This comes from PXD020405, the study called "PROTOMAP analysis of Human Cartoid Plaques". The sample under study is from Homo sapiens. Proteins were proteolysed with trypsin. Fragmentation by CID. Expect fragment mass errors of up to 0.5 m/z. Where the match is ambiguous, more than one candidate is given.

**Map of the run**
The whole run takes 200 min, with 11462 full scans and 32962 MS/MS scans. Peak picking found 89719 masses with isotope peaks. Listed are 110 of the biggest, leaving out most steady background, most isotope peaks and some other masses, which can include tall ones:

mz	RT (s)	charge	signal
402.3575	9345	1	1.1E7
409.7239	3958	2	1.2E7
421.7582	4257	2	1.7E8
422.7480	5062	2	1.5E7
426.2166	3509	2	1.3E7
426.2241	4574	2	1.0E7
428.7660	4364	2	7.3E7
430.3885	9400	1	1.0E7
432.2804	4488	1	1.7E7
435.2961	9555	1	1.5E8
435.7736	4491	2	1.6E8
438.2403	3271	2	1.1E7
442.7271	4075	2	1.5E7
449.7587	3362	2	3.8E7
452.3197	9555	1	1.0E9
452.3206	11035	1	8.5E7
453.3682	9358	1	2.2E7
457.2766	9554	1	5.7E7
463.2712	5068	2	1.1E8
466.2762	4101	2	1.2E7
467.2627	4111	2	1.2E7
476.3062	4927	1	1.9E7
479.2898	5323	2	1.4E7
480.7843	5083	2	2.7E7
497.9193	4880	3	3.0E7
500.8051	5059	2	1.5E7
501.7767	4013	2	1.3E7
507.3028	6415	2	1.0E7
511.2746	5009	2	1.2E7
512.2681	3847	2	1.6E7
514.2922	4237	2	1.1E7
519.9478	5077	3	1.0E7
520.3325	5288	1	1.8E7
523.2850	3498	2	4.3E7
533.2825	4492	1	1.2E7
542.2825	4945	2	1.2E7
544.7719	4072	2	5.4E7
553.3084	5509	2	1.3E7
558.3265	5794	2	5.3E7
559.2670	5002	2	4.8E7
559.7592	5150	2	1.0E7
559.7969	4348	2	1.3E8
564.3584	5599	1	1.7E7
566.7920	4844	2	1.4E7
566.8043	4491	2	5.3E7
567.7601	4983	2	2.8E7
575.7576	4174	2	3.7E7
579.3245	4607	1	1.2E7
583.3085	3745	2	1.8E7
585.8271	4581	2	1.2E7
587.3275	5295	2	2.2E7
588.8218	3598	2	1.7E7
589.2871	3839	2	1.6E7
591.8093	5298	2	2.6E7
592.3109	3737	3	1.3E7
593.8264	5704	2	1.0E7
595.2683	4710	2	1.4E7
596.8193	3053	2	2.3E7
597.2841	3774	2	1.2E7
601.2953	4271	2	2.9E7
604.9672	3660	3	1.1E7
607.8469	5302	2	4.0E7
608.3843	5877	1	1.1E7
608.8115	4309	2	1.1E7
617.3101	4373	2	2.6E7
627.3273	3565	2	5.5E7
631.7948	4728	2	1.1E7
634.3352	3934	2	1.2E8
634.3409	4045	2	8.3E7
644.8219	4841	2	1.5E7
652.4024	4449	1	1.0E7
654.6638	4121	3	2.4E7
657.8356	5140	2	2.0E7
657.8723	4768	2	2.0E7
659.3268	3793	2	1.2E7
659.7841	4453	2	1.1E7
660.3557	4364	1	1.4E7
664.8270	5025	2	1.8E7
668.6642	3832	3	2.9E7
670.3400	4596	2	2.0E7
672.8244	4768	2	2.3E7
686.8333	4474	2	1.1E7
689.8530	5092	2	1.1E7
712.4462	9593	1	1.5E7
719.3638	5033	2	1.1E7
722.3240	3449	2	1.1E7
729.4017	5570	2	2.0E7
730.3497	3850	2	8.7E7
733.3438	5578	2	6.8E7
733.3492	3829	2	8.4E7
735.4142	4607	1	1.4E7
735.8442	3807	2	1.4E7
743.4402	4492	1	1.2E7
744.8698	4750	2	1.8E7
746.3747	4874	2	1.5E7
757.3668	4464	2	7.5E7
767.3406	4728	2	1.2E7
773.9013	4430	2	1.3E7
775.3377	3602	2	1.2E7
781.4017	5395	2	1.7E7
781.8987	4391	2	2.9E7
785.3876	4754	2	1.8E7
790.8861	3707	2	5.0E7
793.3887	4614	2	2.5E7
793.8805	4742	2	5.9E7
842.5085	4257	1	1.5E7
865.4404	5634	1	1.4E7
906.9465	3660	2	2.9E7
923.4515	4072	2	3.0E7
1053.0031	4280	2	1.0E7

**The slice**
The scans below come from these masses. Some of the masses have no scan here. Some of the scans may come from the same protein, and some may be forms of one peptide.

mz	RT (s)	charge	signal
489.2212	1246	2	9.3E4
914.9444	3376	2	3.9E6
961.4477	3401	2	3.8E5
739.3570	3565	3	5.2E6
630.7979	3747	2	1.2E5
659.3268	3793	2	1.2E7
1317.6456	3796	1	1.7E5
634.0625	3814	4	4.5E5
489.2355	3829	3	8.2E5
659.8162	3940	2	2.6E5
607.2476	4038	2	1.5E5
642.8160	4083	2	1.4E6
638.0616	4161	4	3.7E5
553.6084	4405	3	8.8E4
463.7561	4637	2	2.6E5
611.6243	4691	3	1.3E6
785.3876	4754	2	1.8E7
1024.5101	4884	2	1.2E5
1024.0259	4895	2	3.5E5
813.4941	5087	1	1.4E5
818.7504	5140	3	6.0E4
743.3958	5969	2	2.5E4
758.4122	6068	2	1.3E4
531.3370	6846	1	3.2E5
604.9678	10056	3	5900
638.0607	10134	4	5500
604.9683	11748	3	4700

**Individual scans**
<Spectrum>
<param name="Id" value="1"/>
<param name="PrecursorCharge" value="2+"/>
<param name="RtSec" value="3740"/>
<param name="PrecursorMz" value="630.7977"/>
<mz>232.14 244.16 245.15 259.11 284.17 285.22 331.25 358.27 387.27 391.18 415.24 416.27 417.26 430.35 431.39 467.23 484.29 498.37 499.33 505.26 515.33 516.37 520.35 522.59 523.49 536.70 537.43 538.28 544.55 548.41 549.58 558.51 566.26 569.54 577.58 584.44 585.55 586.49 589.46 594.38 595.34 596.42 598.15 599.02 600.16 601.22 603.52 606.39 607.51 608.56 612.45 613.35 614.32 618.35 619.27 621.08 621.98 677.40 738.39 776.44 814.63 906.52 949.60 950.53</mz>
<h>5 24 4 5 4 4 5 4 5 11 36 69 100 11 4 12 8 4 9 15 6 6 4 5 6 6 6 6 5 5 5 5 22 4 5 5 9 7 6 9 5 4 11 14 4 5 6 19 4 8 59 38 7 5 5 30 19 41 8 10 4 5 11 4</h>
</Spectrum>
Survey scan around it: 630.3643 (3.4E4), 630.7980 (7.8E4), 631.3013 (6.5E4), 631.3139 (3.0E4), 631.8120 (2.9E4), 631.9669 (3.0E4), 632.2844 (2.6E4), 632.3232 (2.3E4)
Peak assignments:
232.14: y(2)
331.25: y(3)
505.26: y(4)
606.39: y(5)
677.40: y(6)
776.44: y(7)
584.44: b(5)
467.23: b(4)-H2O
738.39: b(7)-H2O
566.26: b(5)-H2O or y(10)++
607.51: y(5) iso1
Best match: EPEEVATC(pam)VGR
Confidence in the match: 90%
From: Cell surface glycoprotein MUC18 (MCAM, P43121)

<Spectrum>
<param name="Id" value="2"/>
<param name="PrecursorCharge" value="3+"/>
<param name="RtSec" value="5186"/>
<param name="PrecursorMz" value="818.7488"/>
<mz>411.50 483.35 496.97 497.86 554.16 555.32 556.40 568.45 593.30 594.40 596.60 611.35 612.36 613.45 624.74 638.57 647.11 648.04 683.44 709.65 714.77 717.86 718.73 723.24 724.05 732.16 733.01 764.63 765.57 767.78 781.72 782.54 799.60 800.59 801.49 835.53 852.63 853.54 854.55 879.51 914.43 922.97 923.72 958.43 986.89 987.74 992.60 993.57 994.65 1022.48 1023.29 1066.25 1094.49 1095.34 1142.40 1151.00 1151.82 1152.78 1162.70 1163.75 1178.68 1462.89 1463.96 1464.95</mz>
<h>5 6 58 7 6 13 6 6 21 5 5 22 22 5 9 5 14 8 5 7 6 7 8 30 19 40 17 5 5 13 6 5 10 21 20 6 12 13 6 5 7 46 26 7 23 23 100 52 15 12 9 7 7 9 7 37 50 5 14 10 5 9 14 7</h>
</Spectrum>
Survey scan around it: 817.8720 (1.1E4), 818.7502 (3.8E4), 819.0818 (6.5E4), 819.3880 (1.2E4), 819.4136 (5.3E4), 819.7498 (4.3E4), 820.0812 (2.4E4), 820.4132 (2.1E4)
Peak assignments:
555.32: y(5)
612.36: y(6)
879.51: y(9)
992.60: y(10)
496.97: y(10)++
1162.70: y(12)
781.72: y(16)++
922.97: y(19)++
986.89: y(21)++
1022.48: y(22)++
1151.00: y(25)++
767.78: y(25)+++
483.35: b(6)
611.35: b(8)
1178.68: b(14)
647.11: b(15)++
1462.89: b(17)
732.16: b(17)++
593.30: b(8)-H2O
556.40: y(5) iso1
613.45: y(6) iso1
993.57: y(10) iso1
1163.75: y(12) iso1
Best match: GPP(ox)GSAGAPGKDGLNGLP(ox)GPIGP(ox)P(ox)GPR
Confidence in the match: 35%
Close rivals: GPP(ox)GSAGAPGKDGLNGLP(ox)GPIGPP(ox)GP(ox)R (35%); something unlisted (30%)
From: Collagen alpha-1(I) chain (COL1A1, P02452), if the peptide is right

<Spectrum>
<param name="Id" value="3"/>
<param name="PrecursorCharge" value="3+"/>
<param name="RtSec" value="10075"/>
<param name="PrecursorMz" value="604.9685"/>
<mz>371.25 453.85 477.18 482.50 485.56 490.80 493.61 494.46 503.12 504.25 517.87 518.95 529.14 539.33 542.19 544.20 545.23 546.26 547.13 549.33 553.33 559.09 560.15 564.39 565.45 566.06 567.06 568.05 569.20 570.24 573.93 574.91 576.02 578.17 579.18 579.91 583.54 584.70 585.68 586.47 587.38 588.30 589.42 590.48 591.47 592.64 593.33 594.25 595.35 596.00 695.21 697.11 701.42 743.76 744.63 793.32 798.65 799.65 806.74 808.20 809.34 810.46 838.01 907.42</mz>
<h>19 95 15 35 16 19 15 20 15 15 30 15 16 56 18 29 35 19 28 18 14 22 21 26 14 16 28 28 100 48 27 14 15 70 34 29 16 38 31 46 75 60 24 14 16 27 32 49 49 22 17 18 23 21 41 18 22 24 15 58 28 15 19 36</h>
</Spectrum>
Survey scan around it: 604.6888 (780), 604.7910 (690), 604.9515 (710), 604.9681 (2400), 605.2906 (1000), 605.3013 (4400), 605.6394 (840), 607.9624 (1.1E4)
Peak assignments:
542.19: y(6)
453.85: y(10)++
482.50: y(11)++
517.87: y(12)++
907.42: b(11)
Best match: VGPP(ox)GPSGNAGPP(ox)GPP(ox)GPAGK
Confidence in the match: 25%
Close rivals: something unlisted (75%)
From: Collagen alpha-1(I) chain (COL1A1, P02452), if the peptide is right

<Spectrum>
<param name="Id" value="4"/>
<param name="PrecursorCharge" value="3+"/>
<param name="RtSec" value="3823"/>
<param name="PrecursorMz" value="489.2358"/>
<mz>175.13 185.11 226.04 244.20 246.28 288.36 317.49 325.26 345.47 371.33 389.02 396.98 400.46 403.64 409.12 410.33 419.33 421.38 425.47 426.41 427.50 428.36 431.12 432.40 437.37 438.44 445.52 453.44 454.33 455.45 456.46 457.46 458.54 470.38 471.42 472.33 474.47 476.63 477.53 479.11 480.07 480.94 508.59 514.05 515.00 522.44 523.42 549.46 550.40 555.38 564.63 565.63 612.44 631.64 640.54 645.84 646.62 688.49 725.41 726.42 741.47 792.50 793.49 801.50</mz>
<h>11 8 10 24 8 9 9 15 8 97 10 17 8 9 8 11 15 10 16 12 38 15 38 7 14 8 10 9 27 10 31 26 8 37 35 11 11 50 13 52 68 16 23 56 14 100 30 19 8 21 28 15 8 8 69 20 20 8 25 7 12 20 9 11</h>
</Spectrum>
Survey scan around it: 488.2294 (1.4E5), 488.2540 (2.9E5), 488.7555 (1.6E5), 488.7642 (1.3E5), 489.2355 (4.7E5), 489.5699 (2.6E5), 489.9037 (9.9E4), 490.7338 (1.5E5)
Peak assignments:
175.13: y(1)
474.47: y(4)
741.47: y(7)
371.33: y(7)++
456.46: y(9)++
640.54: y(13)++
454.33: b(5)
612.44: b(7)
725.41: b(8)
631.64: y(13)-H2O++
555.38: b(6) or y(11)++
455.45: b(5) iso1
726.42: b(8) iso1
Best match: GEP(ox)GPTGLP(ox)GPP(ox)GER
Confidence in the match: 35%
Close rivals: something unlisted (65%)
From: Collagen alpha-1(I) chain (COL1A1, P02452), if the peptide is right

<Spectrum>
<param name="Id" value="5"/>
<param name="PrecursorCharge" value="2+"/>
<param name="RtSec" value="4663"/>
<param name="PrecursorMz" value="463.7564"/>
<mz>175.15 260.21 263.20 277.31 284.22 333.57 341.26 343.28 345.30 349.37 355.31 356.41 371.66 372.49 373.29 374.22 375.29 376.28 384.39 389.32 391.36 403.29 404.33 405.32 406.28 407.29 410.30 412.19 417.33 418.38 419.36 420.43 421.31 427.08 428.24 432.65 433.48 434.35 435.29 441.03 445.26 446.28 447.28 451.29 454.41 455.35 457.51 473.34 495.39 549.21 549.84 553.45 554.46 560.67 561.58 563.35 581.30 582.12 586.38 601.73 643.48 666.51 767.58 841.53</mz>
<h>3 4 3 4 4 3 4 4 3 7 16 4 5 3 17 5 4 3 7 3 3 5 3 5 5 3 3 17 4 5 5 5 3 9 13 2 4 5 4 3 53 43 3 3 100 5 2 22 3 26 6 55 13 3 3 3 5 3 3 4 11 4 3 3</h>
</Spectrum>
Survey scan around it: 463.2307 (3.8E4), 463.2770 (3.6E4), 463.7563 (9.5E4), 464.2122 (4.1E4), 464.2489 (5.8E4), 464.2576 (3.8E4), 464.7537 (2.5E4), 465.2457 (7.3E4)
Peak assignments:
175.15: y(1)
349.37: y(3)
384.39: b(4)
428.24: y(4)-H2O
454.41: precursor-H2O++
Best match: SPKAPPSSR
Confidence in the match: 20%
Close rivals: GLP(ox)GP(ox)P(ox)GRK (5%); something unlisted (75%)

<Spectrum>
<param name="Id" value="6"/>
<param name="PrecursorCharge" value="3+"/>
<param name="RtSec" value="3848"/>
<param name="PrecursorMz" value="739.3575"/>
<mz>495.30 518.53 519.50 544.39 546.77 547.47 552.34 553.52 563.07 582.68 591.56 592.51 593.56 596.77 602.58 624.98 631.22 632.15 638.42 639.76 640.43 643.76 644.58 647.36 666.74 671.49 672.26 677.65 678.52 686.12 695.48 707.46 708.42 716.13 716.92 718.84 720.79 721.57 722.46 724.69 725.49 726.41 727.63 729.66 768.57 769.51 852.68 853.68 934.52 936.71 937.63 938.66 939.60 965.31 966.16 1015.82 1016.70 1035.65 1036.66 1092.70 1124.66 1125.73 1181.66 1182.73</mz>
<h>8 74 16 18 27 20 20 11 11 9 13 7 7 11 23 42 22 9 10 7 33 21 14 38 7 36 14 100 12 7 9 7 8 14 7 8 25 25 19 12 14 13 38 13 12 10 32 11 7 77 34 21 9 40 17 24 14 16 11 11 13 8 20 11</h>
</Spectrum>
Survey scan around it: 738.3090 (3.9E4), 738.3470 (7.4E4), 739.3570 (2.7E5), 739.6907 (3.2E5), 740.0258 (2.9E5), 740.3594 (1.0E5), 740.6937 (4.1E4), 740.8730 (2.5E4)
Peak assignments:
671.49: y(7)
768.57: y(8)
1035.65: y(11)
518.53: y(11)++
1092.70: y(12)
546.77: y(12)++
596.77: y(13)++
852.68: y(18)++
936.71: y(20)++
624.98: y(20)+++
965.31: y(21)++
1015.82: y(22)++
677.65: y(22)+++
1124.66: b(12)
563.07: b(12)++
1181.66: b(13)
591.56: b(13)++
639.76: b(14)++
495.30: b(6)-H2O
552.34: b(7)-H2O
708.42: b(8)-H2O
716.13: b(16)-H2O++
1036.66: y(11) iso1
1125.73: b(12) iso1
1182.73: b(13) iso1
Best match: GETGPAGRP(ox)GEVGPP(ox)GPP(ox)GPAGEK
Confidence in the match: 35%
Close rivals: something unlisted (65%)
From: Collagen alpha-1(I) chain (COL1A1, P02452), if the peptide is right

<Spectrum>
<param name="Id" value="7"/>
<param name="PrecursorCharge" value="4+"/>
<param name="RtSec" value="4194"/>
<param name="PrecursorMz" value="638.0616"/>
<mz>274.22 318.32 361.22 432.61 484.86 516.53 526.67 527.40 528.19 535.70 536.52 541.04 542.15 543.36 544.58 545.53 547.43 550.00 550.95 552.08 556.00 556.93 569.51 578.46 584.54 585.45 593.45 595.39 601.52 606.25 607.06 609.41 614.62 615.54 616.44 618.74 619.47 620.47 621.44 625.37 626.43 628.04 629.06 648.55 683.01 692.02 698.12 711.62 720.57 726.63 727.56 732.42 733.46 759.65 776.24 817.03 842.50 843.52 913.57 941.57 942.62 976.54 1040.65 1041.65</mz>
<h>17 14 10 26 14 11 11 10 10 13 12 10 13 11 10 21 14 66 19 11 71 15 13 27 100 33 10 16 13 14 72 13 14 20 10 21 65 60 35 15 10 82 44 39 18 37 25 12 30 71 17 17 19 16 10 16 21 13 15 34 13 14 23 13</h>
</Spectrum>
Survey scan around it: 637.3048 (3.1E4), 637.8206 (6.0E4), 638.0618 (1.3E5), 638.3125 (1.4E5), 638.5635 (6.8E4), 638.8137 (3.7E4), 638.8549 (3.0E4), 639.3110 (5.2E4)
Peak assignments:
556.00: y(11)++
584.54: y(12)++
648.55: y(13)++
698.12: y(14)++
726.63: y(15)++
776.24: y(16)++
274.22: b(3)
550.00: b(12)++
578.46: b(13)++
628.04: b(14)++
692.02: b(15)++
720.57: b(16)++
683.01: b(15)-H2O++
Best match: GDTGAKGEP(ox)GP(ox)VGVQGPP(ox)GPAGEEGKR
Confidence in the match: 30%
Close rivals: something unlisted (70%)
From: Collagen alpha-1(I) chain (COL1A1, P02452), if the peptide is right

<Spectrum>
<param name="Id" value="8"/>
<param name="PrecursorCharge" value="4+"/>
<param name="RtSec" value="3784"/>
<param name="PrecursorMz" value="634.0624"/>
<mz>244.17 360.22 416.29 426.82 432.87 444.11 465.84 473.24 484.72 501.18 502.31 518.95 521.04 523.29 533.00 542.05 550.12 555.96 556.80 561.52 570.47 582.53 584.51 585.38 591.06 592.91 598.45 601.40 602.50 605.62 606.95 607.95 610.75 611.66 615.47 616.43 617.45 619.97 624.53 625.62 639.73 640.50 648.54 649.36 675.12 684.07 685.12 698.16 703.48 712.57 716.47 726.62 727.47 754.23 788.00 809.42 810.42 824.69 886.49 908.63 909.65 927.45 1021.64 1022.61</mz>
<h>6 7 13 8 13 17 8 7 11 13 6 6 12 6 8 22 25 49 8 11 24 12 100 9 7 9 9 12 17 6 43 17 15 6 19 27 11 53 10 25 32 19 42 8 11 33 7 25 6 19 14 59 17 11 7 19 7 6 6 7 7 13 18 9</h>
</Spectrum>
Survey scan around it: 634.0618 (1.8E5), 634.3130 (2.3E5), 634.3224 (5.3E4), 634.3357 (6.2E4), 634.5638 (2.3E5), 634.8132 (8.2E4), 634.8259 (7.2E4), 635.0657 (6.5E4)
Peak assignments:
360.22: y(3)
555.96: y(11)++
584.51: y(12)++
648.54: y(13)++
432.87: y(13)+++
465.84: y(14)+++
726.62: y(15)++
484.72: y(15)+++
824.69: y(17)++
550.12: y(17)+++
909.65: y(19)++
606.95: y(19)+++
754.23: y(24)+++
788.00: y(25)+++
716.47: b(8)
886.49: b(10)
542.05: b(12)++
570.47: b(13)++
619.97: b(14)++
684.07: b(15)++
712.57: b(16)++
703.48: b(16)-H2O++
675.12: b(15)-H2O++ or y(6)
Best match: GDTGAKGEP(ox)GPVGVQGPP(ox)GPAGEEGKR
Confidence in the match: 60%
Close rivals: GDTGAKGEP(ox)GPVGVQGPPGP(ox)AGEEGKR (10%); something unlisted (30%)
From: Collagen alpha-1(I) chain (COL1A1, P02452), if the peptide is right

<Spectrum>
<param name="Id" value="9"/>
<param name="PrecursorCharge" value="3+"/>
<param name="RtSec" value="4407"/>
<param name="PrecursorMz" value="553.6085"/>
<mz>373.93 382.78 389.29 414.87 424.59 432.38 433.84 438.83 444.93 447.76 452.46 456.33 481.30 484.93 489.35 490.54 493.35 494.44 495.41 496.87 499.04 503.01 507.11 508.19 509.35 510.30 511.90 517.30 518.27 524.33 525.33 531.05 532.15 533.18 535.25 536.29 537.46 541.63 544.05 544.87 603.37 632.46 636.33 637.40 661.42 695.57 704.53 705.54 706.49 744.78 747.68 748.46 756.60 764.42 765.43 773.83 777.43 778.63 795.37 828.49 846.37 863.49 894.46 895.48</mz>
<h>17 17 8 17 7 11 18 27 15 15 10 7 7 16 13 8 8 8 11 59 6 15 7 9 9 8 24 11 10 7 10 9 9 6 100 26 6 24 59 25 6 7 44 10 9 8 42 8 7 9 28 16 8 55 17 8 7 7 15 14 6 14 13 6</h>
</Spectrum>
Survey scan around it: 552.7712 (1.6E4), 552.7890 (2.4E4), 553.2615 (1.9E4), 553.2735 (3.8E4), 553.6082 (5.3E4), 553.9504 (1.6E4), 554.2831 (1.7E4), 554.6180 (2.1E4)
Peak assignments:
489.35: y(4)
636.33: y(5)
764.42: y(6)
863.49: y(7)
432.38: y(7)++
704.53: y(12)++
795.37: b(7)
894.46: b(8)
447.76: b(8)++
511.90: b(9)++
756.60: b(13)++
777.43: b(7)-H2O
389.29: b(7)-H2O++
637.40: y(5) iso1
765.43: y(6) iso1
895.48: b(8) iso1
Best match: YSGKEETVQFDVQK isolated at M+1
Confidence in the match: 99%
From: Collagen alpha-1(XXI) chain (COL21A1, Q96P44)

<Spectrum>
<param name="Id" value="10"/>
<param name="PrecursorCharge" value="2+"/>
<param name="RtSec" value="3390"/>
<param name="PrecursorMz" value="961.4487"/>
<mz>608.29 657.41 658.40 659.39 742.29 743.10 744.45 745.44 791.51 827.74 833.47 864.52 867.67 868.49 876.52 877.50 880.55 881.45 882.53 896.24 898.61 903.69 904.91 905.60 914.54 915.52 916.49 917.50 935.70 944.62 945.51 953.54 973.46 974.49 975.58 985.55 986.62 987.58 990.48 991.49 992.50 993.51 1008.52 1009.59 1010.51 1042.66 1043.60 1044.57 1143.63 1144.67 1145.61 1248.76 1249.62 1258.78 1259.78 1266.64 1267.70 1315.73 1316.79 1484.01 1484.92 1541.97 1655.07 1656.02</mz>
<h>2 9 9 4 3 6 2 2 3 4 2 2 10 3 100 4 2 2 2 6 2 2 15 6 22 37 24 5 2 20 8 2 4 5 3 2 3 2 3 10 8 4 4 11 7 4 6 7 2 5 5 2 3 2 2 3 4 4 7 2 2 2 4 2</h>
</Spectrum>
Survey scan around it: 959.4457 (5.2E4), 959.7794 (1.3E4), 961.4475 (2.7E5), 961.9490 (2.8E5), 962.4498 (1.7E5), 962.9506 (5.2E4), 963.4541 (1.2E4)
Peak assignments:
657.41: y(7)
744.45: y(8)
914.54: y(10)
1042.66: y(12)
1143.63: y(13)
1008.52: b(12)
990.48: b(12)-H2O
991.49: b(12)-NH3
992.50: b(12)-NH3 iso1
Best match: DGPP(ox)GPAGNTGAP(ox)GSP(ox)GVSGPK
Confidence in the match: 35%
Close rivals: something unlisted (65%)
From: Collagen alpha-1(III) chain (COL3A1, P02461), if the peptide is right

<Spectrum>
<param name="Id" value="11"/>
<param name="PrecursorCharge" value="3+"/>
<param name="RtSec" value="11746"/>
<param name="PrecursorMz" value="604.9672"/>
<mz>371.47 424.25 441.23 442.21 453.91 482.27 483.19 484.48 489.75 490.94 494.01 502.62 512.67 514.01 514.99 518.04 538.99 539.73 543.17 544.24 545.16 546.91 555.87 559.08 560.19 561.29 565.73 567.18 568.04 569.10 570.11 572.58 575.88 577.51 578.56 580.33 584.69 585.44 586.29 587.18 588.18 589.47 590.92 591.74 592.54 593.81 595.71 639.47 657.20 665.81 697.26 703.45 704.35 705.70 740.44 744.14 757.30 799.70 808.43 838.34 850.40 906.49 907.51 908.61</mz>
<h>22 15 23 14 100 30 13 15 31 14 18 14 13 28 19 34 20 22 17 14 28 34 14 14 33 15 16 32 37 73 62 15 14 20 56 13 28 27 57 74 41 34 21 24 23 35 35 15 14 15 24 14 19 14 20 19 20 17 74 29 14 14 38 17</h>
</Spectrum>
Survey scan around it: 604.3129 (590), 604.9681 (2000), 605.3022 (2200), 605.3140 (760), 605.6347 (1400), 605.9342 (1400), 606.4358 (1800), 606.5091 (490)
Peak assignments:
639.47: y(7)
906.49: y(10)
453.91: y(10)++
482.27: y(11)++
518.04: y(12)++
424.25: b(5)
850.40: b(10)
907.51: b(11)
908.61: b(11) iso1
Best match: VGPP(ox)GPSGNAGPP(ox)GPP(ox)GPAGK
Confidence in the match: 30%
Close rivals: something unlisted (70%)
From: Collagen alpha-1(I) chain (COL1A1, P02452), if the peptide is right

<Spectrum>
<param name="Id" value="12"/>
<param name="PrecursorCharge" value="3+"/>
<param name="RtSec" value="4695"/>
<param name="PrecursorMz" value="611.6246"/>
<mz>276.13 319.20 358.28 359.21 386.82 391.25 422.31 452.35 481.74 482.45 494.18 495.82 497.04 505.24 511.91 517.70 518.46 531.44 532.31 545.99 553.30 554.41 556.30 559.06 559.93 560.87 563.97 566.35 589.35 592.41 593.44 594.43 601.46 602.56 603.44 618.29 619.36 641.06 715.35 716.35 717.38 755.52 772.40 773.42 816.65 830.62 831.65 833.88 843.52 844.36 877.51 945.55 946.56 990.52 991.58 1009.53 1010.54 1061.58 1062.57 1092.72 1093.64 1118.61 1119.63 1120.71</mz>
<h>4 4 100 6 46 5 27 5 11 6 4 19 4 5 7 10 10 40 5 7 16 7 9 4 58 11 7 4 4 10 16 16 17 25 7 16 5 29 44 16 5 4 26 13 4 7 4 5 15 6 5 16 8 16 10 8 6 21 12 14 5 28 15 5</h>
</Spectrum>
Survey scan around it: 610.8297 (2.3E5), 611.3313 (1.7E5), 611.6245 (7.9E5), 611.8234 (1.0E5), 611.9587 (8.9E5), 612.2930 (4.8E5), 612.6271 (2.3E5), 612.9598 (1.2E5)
Peak assignments:
319.20: y(3)
505.24: y(5)
618.29: y(6)
715.35: y(7)
358.28: y(7)++
772.40: y(8)
386.82: y(8)++
843.52: y(9)
563.97: y(12)++
641.06: y(14)++
553.30: b(6)
877.51: b(10)
990.52: b(11)
495.82: b(11)++
1061.58: b(12)
531.44: b(12)++
1118.61: b(13)
559.93: b(13)++
422.31: b(5) or y(9)++
554.41: b(6) iso1
619.36: y(6) iso1
716.35: y(7) iso1
773.42: y(8) iso1
844.36: y(9) iso1
991.58: b(11) iso1
1062.57: b(12) iso1
1119.63: b(13) iso1
Best match: GPP(ox)GPMGPP(ox)GLAGPP(ox)GESGR
Confidence in the match: 50%
Close rivals: GPPGPM(ox)GPP(ox)GLAGPP(ox)GESGR (10%); GP(ox)PGPMGPP(ox)GLAGPP(ox)GESGR (5%); something unlisted (35%)
From: Collagen alpha-1(I) chain (COL1A1, P02452), if the peptide is right

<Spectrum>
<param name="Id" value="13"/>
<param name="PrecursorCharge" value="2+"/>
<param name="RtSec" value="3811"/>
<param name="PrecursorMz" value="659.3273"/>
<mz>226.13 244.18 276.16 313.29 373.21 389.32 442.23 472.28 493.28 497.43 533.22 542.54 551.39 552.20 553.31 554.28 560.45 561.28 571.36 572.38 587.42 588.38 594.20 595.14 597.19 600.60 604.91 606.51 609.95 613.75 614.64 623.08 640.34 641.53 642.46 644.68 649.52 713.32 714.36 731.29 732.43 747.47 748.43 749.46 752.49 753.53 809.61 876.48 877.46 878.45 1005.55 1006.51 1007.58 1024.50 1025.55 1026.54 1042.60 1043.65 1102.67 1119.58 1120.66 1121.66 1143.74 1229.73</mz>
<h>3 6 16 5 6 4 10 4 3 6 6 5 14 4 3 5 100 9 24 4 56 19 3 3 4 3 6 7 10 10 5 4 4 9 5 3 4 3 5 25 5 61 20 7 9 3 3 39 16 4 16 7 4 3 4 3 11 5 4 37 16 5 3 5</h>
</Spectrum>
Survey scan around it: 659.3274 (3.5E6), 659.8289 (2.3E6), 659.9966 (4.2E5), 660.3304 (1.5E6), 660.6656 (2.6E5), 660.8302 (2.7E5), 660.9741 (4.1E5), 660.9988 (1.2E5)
Peak assignments:
276.16: y(2)
389.32: y(3)
587.42: y(5)
747.47: y(6)
876.48: y(7)
1005.55: y(8)
1119.58: y(9)
560.45: y(9)++
609.95: y(10)++
313.29: b(3)
442.23: b(4)
571.36: b(5)
731.29: b(6)
1042.60: b(9)
1143.74: b(10)
472.28: y(4)-H2O
551.39: y(9)-H2O++
554.28: b(5)-NH3
713.32: b(6)-H2O
714.36: b(6)-NH3
1024.50: b(9)-H2O
1025.55: b(9)-NH3
572.38: b(5) iso1
588.38: y(5) iso1
732.43: b(6) iso1
748.43: y(6) iso1
877.46: y(7) iso1
1006.51: y(8) iso1
1026.54: b(9)-NH3 iso1
1043.65: b(9) iso1
1120.66: y(9) iso1
Best match: VVNEEC(cam)PTITR
Confidence in the match: 99%
From: Adipocyte enhancer-binding protein 1 (AEBP1, Q8IUX7)

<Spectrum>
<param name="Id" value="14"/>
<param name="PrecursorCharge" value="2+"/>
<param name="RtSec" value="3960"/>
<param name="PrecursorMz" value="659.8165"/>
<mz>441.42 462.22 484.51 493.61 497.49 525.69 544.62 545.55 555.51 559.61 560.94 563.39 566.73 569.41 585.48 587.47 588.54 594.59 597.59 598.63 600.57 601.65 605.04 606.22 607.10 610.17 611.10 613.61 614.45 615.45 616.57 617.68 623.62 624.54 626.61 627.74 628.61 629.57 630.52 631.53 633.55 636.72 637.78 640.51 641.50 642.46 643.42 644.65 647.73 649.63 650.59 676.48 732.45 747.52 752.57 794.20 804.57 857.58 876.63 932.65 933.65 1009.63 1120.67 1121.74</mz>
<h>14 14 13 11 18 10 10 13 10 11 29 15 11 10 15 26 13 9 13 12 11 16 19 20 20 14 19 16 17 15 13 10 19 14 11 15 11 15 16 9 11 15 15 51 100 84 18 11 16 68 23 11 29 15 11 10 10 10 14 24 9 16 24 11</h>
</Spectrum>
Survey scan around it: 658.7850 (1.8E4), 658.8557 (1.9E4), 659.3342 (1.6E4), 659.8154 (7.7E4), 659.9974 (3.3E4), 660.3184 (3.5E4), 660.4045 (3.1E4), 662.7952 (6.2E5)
Peak assignments:
587.47: y(5)
747.52: y(6)
876.63: y(7)
1120.67: y(9)
732.45: b(6)
588.54: y(5) iso1
1121.74: y(9) iso1
Best match: VVN(deam)EEC(cam)PTITR
Confidence in the match: 40%
Close rivals: something unlisted (60%)
From: Adipocyte enhancer-binding protein 1 (AEBP1, Q8IUX7), if the peptide is right

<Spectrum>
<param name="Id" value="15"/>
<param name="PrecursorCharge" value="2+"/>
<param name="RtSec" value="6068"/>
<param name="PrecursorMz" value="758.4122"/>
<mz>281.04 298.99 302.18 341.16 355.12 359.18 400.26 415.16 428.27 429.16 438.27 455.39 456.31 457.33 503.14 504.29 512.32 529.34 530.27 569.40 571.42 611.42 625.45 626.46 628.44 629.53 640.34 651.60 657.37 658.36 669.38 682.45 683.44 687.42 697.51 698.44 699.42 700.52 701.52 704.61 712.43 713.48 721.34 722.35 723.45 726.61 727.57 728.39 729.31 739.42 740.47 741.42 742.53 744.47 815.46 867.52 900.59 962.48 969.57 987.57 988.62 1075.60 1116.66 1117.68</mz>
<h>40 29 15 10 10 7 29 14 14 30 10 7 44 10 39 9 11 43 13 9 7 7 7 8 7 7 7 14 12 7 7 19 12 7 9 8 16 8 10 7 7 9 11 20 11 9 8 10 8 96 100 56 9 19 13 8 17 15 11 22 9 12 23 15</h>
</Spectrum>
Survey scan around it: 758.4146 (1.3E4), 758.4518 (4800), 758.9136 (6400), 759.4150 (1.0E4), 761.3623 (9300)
Peak assignments:
400.26: y(3)
529.34: y(4)
657.37: y(5)
744.47: y(6)
815.46: y(7)
962.48: y(8)
1075.60: y(9)
651.60: y(11)++
701.52: b(6)
987.57: b(9)
1116.66: b(10)
512.32: y(4)-NH3
640.34: y(5)-NH3
969.57: b(9)-H2O
530.27: y(4) iso1
658.36: y(5) iso1
988.62: b(9) iso1
1117.68: b(10) iso1
Best match: ITLLLM(ox)ASQEPQR
Confidence in the match: 99%
From: von Willebrand factor (VWF, P04275)

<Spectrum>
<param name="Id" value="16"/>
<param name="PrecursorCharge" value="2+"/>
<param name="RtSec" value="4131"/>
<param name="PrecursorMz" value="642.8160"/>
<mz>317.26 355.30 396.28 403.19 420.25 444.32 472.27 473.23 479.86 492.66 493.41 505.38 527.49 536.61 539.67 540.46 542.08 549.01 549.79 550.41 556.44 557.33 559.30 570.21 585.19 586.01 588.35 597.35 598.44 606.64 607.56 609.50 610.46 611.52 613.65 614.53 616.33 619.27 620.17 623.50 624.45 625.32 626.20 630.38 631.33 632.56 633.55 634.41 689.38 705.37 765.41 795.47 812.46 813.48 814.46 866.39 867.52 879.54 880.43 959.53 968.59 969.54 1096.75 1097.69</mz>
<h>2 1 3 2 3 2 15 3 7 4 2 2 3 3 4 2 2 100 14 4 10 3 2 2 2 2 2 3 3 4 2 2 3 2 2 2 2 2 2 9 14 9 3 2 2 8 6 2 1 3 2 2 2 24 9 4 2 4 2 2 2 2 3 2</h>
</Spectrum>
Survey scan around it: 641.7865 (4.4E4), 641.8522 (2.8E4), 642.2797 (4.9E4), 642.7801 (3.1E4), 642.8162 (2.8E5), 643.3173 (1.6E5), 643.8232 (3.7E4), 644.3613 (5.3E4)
Peak assignments:
317.26: y(3)
813.48: y(9)
549.01: y(12)++
472.27: b(5)
585.19: b(6)
968.59: b(11)
624.45: b(7)-H2O
473.23: b(5) iso1
814.46: y(9) iso1
969.54: b(11) iso1
Best match: GMP(ox)GLP(ox)GPAGTP(ox)GK
Confidence in the match: 65%
Close rivals: something unlisted (35%)
From: Collagen alpha-2(V) chain (COL5A2, P05997), if the peptide is right

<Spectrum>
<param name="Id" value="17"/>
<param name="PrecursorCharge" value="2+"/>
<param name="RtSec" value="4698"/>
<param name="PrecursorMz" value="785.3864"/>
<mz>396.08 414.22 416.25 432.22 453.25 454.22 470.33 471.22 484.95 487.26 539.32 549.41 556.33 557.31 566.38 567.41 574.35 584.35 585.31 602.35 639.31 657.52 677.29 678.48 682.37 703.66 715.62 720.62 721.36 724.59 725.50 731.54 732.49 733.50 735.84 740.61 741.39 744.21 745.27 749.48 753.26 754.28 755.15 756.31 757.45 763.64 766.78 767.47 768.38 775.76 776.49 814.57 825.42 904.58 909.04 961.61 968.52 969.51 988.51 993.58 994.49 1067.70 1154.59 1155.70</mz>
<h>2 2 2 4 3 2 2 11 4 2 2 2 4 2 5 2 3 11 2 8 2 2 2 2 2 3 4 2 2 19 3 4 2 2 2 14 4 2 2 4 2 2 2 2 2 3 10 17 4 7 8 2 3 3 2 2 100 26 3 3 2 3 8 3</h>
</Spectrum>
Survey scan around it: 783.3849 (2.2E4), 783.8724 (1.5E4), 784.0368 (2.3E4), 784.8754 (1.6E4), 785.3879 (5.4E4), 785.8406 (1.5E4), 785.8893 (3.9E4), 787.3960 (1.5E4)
Peak assignments:
432.22: y(4)
968.52: y(10)
1067.70: y(11)
1154.59: y(12)
416.25: b(5)
602.35: b(7)
414.22: y(4)-H2O
584.35: b(7)-H2O
574.35: a(7)
776.49: precursor-H2O++
969.51: y(10) iso1
1155.70: y(12) iso1
Best match: STGGISVPGPMGPSGP(ox)R
Confidence in the match: 15%
Close rivals: STGGISVPGPM(ox)GPSGPR (10%); STGGISVP(ox)GPMGPSGPR (5%); something unlisted (70%)
From: Collagen alpha-1(I) chain (COL1A1, P02452), if the peptide is right

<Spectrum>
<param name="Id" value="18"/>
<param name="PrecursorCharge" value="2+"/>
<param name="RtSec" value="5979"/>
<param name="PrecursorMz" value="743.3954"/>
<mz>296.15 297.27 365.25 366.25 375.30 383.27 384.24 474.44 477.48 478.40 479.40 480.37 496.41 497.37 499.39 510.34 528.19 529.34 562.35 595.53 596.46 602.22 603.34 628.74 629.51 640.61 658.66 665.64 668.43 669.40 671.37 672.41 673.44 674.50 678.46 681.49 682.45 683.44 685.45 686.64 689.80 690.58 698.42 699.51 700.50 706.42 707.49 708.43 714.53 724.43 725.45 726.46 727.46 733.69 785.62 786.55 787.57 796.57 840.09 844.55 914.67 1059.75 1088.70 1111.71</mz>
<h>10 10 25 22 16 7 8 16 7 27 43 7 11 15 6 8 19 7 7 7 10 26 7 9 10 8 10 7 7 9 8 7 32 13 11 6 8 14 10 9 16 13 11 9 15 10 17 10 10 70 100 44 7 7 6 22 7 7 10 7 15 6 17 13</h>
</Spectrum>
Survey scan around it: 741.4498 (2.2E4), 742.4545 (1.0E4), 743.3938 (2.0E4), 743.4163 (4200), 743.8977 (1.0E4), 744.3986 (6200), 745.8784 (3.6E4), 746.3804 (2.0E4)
Peak assignments:
375.30: y(3)
474.44: y(4)
673.44: y(6)
786.55: y(7)
914.67: y(8)
1088.70: y(9)
658.66: y(11)++
700.50: b(6)
1111.71: b(10)
682.45: b(6)-H2O
683.44: b(6)-NH3
796.57: b(7)-NH3
785.62: a(7)
674.50: y(6) iso1
787.57: y(7) iso1
Best match: IGLNC(pam)QLAQVAER
Confidence in the match: 90%
From: Beta-galactosidase (lacZ, P00722, Escherichia coli)

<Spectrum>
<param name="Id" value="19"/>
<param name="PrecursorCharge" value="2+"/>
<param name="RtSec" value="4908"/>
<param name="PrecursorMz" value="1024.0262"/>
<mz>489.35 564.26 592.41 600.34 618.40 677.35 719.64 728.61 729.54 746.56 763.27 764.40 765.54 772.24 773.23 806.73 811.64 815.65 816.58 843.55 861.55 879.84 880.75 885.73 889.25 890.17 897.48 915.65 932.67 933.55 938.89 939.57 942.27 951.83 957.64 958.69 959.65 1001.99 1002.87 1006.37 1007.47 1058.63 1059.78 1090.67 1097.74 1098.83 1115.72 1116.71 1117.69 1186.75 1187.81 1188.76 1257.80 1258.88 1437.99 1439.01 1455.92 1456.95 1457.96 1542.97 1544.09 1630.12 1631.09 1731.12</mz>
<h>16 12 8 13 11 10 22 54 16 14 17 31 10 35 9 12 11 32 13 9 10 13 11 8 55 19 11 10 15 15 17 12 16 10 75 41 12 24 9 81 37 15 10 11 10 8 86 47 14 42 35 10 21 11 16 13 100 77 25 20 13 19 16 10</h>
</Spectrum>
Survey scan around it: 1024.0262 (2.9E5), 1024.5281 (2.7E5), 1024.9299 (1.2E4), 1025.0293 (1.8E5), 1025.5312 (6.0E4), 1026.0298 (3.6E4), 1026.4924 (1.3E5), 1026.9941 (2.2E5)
Peak assignments:
489.35: y(5)
618.40: y(6)
746.56: y(7)
957.64: y(9)
1058.63: y(10)
1115.72: y(11)
1186.75: y(12)
1257.80: y(13)
1455.92: y(15)
728.61: y(15)++
1542.97: y(16)
772.24: y(16)++
815.65: y(17)++
889.25: y(18)++
938.89: y(19)++
592.41: b(6)
861.55: b(9)
932.67: b(10)
1090.67: b(12)
939.57: y(9)-H2O
1097.74: y(11)-H2O
719.64: y(15)-H2O++
806.73: y(17)-H2O++
885.73: b(19)-H2O++
843.55: b(9)-H2O or y(8)-NH3
958.69: y(9) iso1
1059.78: y(10) iso1
1098.83: y(11)-H2O iso1
1116.71: y(11) iso1
1187.81: y(12) iso1
1258.88: y(13) iso1
1456.95: y(15) iso1
1544.09: y(16) iso1
Best match: GNVFSSPTAAGTPNKETAGLK
Confidence in the match: 99%
From: Caldesmon (CALD1, Q05682)

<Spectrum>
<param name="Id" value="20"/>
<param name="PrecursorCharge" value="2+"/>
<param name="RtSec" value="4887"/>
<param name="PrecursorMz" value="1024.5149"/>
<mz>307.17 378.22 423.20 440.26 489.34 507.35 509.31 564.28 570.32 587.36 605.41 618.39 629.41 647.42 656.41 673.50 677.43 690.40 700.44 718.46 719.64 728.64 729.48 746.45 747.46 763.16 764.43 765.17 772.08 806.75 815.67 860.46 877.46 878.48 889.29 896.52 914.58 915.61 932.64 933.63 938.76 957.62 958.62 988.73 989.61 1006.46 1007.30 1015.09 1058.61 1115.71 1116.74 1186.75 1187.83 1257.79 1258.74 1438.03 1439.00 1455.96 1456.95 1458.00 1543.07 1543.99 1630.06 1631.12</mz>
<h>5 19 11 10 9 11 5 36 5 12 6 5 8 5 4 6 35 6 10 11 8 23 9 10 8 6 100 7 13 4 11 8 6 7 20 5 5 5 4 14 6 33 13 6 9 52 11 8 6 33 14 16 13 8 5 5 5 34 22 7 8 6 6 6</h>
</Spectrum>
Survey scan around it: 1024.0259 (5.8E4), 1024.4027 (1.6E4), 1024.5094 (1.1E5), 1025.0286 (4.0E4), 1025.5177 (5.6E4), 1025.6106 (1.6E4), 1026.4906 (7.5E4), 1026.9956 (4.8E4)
Against scan 19, this peptide measures about 0.98 Da heavier. Shared peaks include that scan's y(12), y(13), y(15), y(16), y(16)++, y(17)++, y(18)++ and y(19)++.
Peak assignments:
618.39: y(6)
746.45: y(7)
860.46: y(8)
957.62: y(9)
1058.61: y(10)
1115.71: y(11)
1186.75: y(12)
1257.79: y(13)
629.41: y(13)++
1455.96: y(15)
1543.07: y(16)
772.08: y(16)++
1630.06: y(17)
815.67: y(17)++
889.29: y(18)++
938.76: y(19)++
690.40: b(7)
933.63: b(10)
1438.03: y(15)-H2O
673.50: b(7)-NH3
489.34: y(5) or b(5)-NH3
728.64: y(15)++ or y(7)-H2O
958.62: y(9) iso1
1116.74: y(11) iso1
1187.83: y(12) iso1
1258.74: y(13) iso1
1456.95: y(15) iso1
1543.99: y(16) iso1
1631.12: y(17) iso1
Best match: GN(deam)VFSSPTAAGTPNKETAGLK
Confidence in the match: 75%
Close rivals: GNVFSSPTAAGTPNKETAGLK isolated at M+1 (5%); something unlisted (20%)
From: Caldesmon (CALD1, Q05682)

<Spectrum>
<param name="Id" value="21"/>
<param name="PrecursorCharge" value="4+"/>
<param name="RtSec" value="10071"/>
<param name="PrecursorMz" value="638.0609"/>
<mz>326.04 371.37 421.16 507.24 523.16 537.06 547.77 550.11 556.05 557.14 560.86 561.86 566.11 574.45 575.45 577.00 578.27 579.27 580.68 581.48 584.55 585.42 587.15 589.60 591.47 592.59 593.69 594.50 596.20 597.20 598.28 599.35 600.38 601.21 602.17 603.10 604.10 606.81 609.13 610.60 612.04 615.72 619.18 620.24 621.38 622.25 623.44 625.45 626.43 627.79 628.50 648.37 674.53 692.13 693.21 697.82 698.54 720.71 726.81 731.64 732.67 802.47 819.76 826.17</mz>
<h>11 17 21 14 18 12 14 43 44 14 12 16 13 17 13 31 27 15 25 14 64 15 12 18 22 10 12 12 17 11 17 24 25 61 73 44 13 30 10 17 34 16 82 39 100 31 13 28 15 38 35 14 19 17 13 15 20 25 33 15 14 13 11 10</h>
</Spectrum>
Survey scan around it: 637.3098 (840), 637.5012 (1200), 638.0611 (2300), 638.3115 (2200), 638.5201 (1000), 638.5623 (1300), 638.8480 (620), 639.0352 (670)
Peak assignments:
648.37: y(13)++
697.82: y(14)++
726.81: y(15)++
612.04: y(19)+++
587.15: b(7)
578.27: b(13)++
627.79: b(14)++
692.13: b(15)++
Best match: GDTGAKGEP(ox)GP(ox)VGVQGPP(ox)GPAGEEGKR
Confidence in the match: 35%
Close rivals: something unlisted (65%)
From: Collagen alpha-1(I) chain (COL1A1, P02452), if the peptide is right

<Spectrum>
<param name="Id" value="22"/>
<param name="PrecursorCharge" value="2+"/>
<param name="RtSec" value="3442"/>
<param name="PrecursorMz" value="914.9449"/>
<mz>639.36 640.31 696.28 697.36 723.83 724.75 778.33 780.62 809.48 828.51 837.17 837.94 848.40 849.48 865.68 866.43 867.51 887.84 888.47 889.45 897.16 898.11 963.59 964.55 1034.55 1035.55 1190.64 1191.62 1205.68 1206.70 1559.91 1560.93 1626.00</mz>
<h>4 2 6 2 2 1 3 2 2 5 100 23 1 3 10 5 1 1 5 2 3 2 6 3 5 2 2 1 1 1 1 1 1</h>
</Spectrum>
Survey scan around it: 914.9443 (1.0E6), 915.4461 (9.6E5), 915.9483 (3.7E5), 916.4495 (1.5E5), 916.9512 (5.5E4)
Peak assignments:
639.36: y(7)
696.28: y(8)
809.48: y(9)
963.59: y(11)
1034.55: y(12)
723.83: y(17)++
780.62: y(18)++
837.17: y(19)++
865.68: y(20)++
866.43: b(10)
1190.64: b(14)
888.47: y(10)-H2O
778.33: b(9)-NH3
848.40: b(10)-H2O
849.48: b(10)-NH3
640.31: y(7) iso1
697.36: y(8) iso1
867.51: b(10) iso1
964.55: y(11) iso1
1035.55: y(12) iso1
1191.62: b(14) iso1
Best match: VGP(ox)P(ox)GPSGNAGPP(ox)GPP(ox)GPAGK
Confidence in the match: 65%
Close rivals: something unlisted (35%)
From: Collagen alpha-1(I) chain (COL1A1, P02452), if the peptide is right

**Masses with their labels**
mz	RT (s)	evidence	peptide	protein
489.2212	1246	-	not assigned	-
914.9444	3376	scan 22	VGP(ox)P(ox)GPSGNAGPP(ox)GPP(ox)GPAGK (uncertain)	COL1A1, if the peptide is right
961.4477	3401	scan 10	DGPP(ox)GPAGNTGAP(ox)GSP(ox)GVSGPK (only a guess)	COL3A1, if the peptide is right
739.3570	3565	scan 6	GETGPAGRP(ox)GEVGPP(ox)GPP(ox)GPAGEK (only a guess)	COL1A1, if the peptide is right
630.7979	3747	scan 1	EPEEVATC(pam)VGR	MCAM
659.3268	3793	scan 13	VVNEEC(cam)PTITR	AEBP1
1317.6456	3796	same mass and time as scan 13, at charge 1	VVNEEC(cam)PTITR	AEBP1
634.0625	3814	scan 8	GDTGAKGEP(ox)GPVGVQGPP(ox)GPAGEEGKR (uncertain)	COL1A1, if the peptide is right
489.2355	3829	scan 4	GEP(ox)GPTGLP(ox)GPP(ox)GER (only a guess)	COL1A1, if the peptide is right
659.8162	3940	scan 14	VVN(deam)EEC(cam)PTITR (only a guess)	AEBP1, if the peptide is right
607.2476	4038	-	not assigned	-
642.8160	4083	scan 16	GMP(ox)GLP(ox)GPAGTP(ox)GK (uncertain)	COL5A2, if the peptide is right
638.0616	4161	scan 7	GDTGAKGEP(ox)GP(ox)VGVQGPP(ox)GPAGEEGKR (only a guess)	COL1A1, if the peptide is right
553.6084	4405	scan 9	YSGKEETVQFDVQK isolated at M+1	COL21A1
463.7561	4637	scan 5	SPKAPPSSR (only a guess)	-
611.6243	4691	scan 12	GPP(ox)GPMGPP(ox)GLAGPP(ox)GESGR (uncertain)	COL1A1, if the peptide is right
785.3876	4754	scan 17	STGGISVPGPMGPSGP(ox)R (only a guess)	COL1A1, if the peptide is right
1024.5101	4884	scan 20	GN(deam)VFSSPTAAGTPNKETAGLK (uncertain)	CALD1
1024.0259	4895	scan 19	GNVFSSPTAAGTPNKETAGLK	CALD1
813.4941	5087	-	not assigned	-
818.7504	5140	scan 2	GPP(ox)GSAGAPGKDGLNGLP(ox)GPIGP(ox)P(ox)GPR (only a guess)	COL1A1, if the peptide is right
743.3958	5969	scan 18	IGLNC(pam)QLAQVAER	lacZ
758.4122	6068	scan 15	ITLLLM(ox)ASQEPQR	VWF
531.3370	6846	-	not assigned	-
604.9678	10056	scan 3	VGPP(ox)GPSGNAGPP(ox)GPP(ox)GPAGK (only a guess)	COL1A1, if the peptide is right
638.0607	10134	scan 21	GDTGAKGEP(ox)GP(ox)VGVQGPP(ox)GPAGEEGKR (only a guess)	COL1A1, if the peptide is right
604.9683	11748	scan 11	VGPP(ox)GPSGNAGPP(ox)GPP(ox)GPAGK (only a guess)	COL1A1, if the peptide is right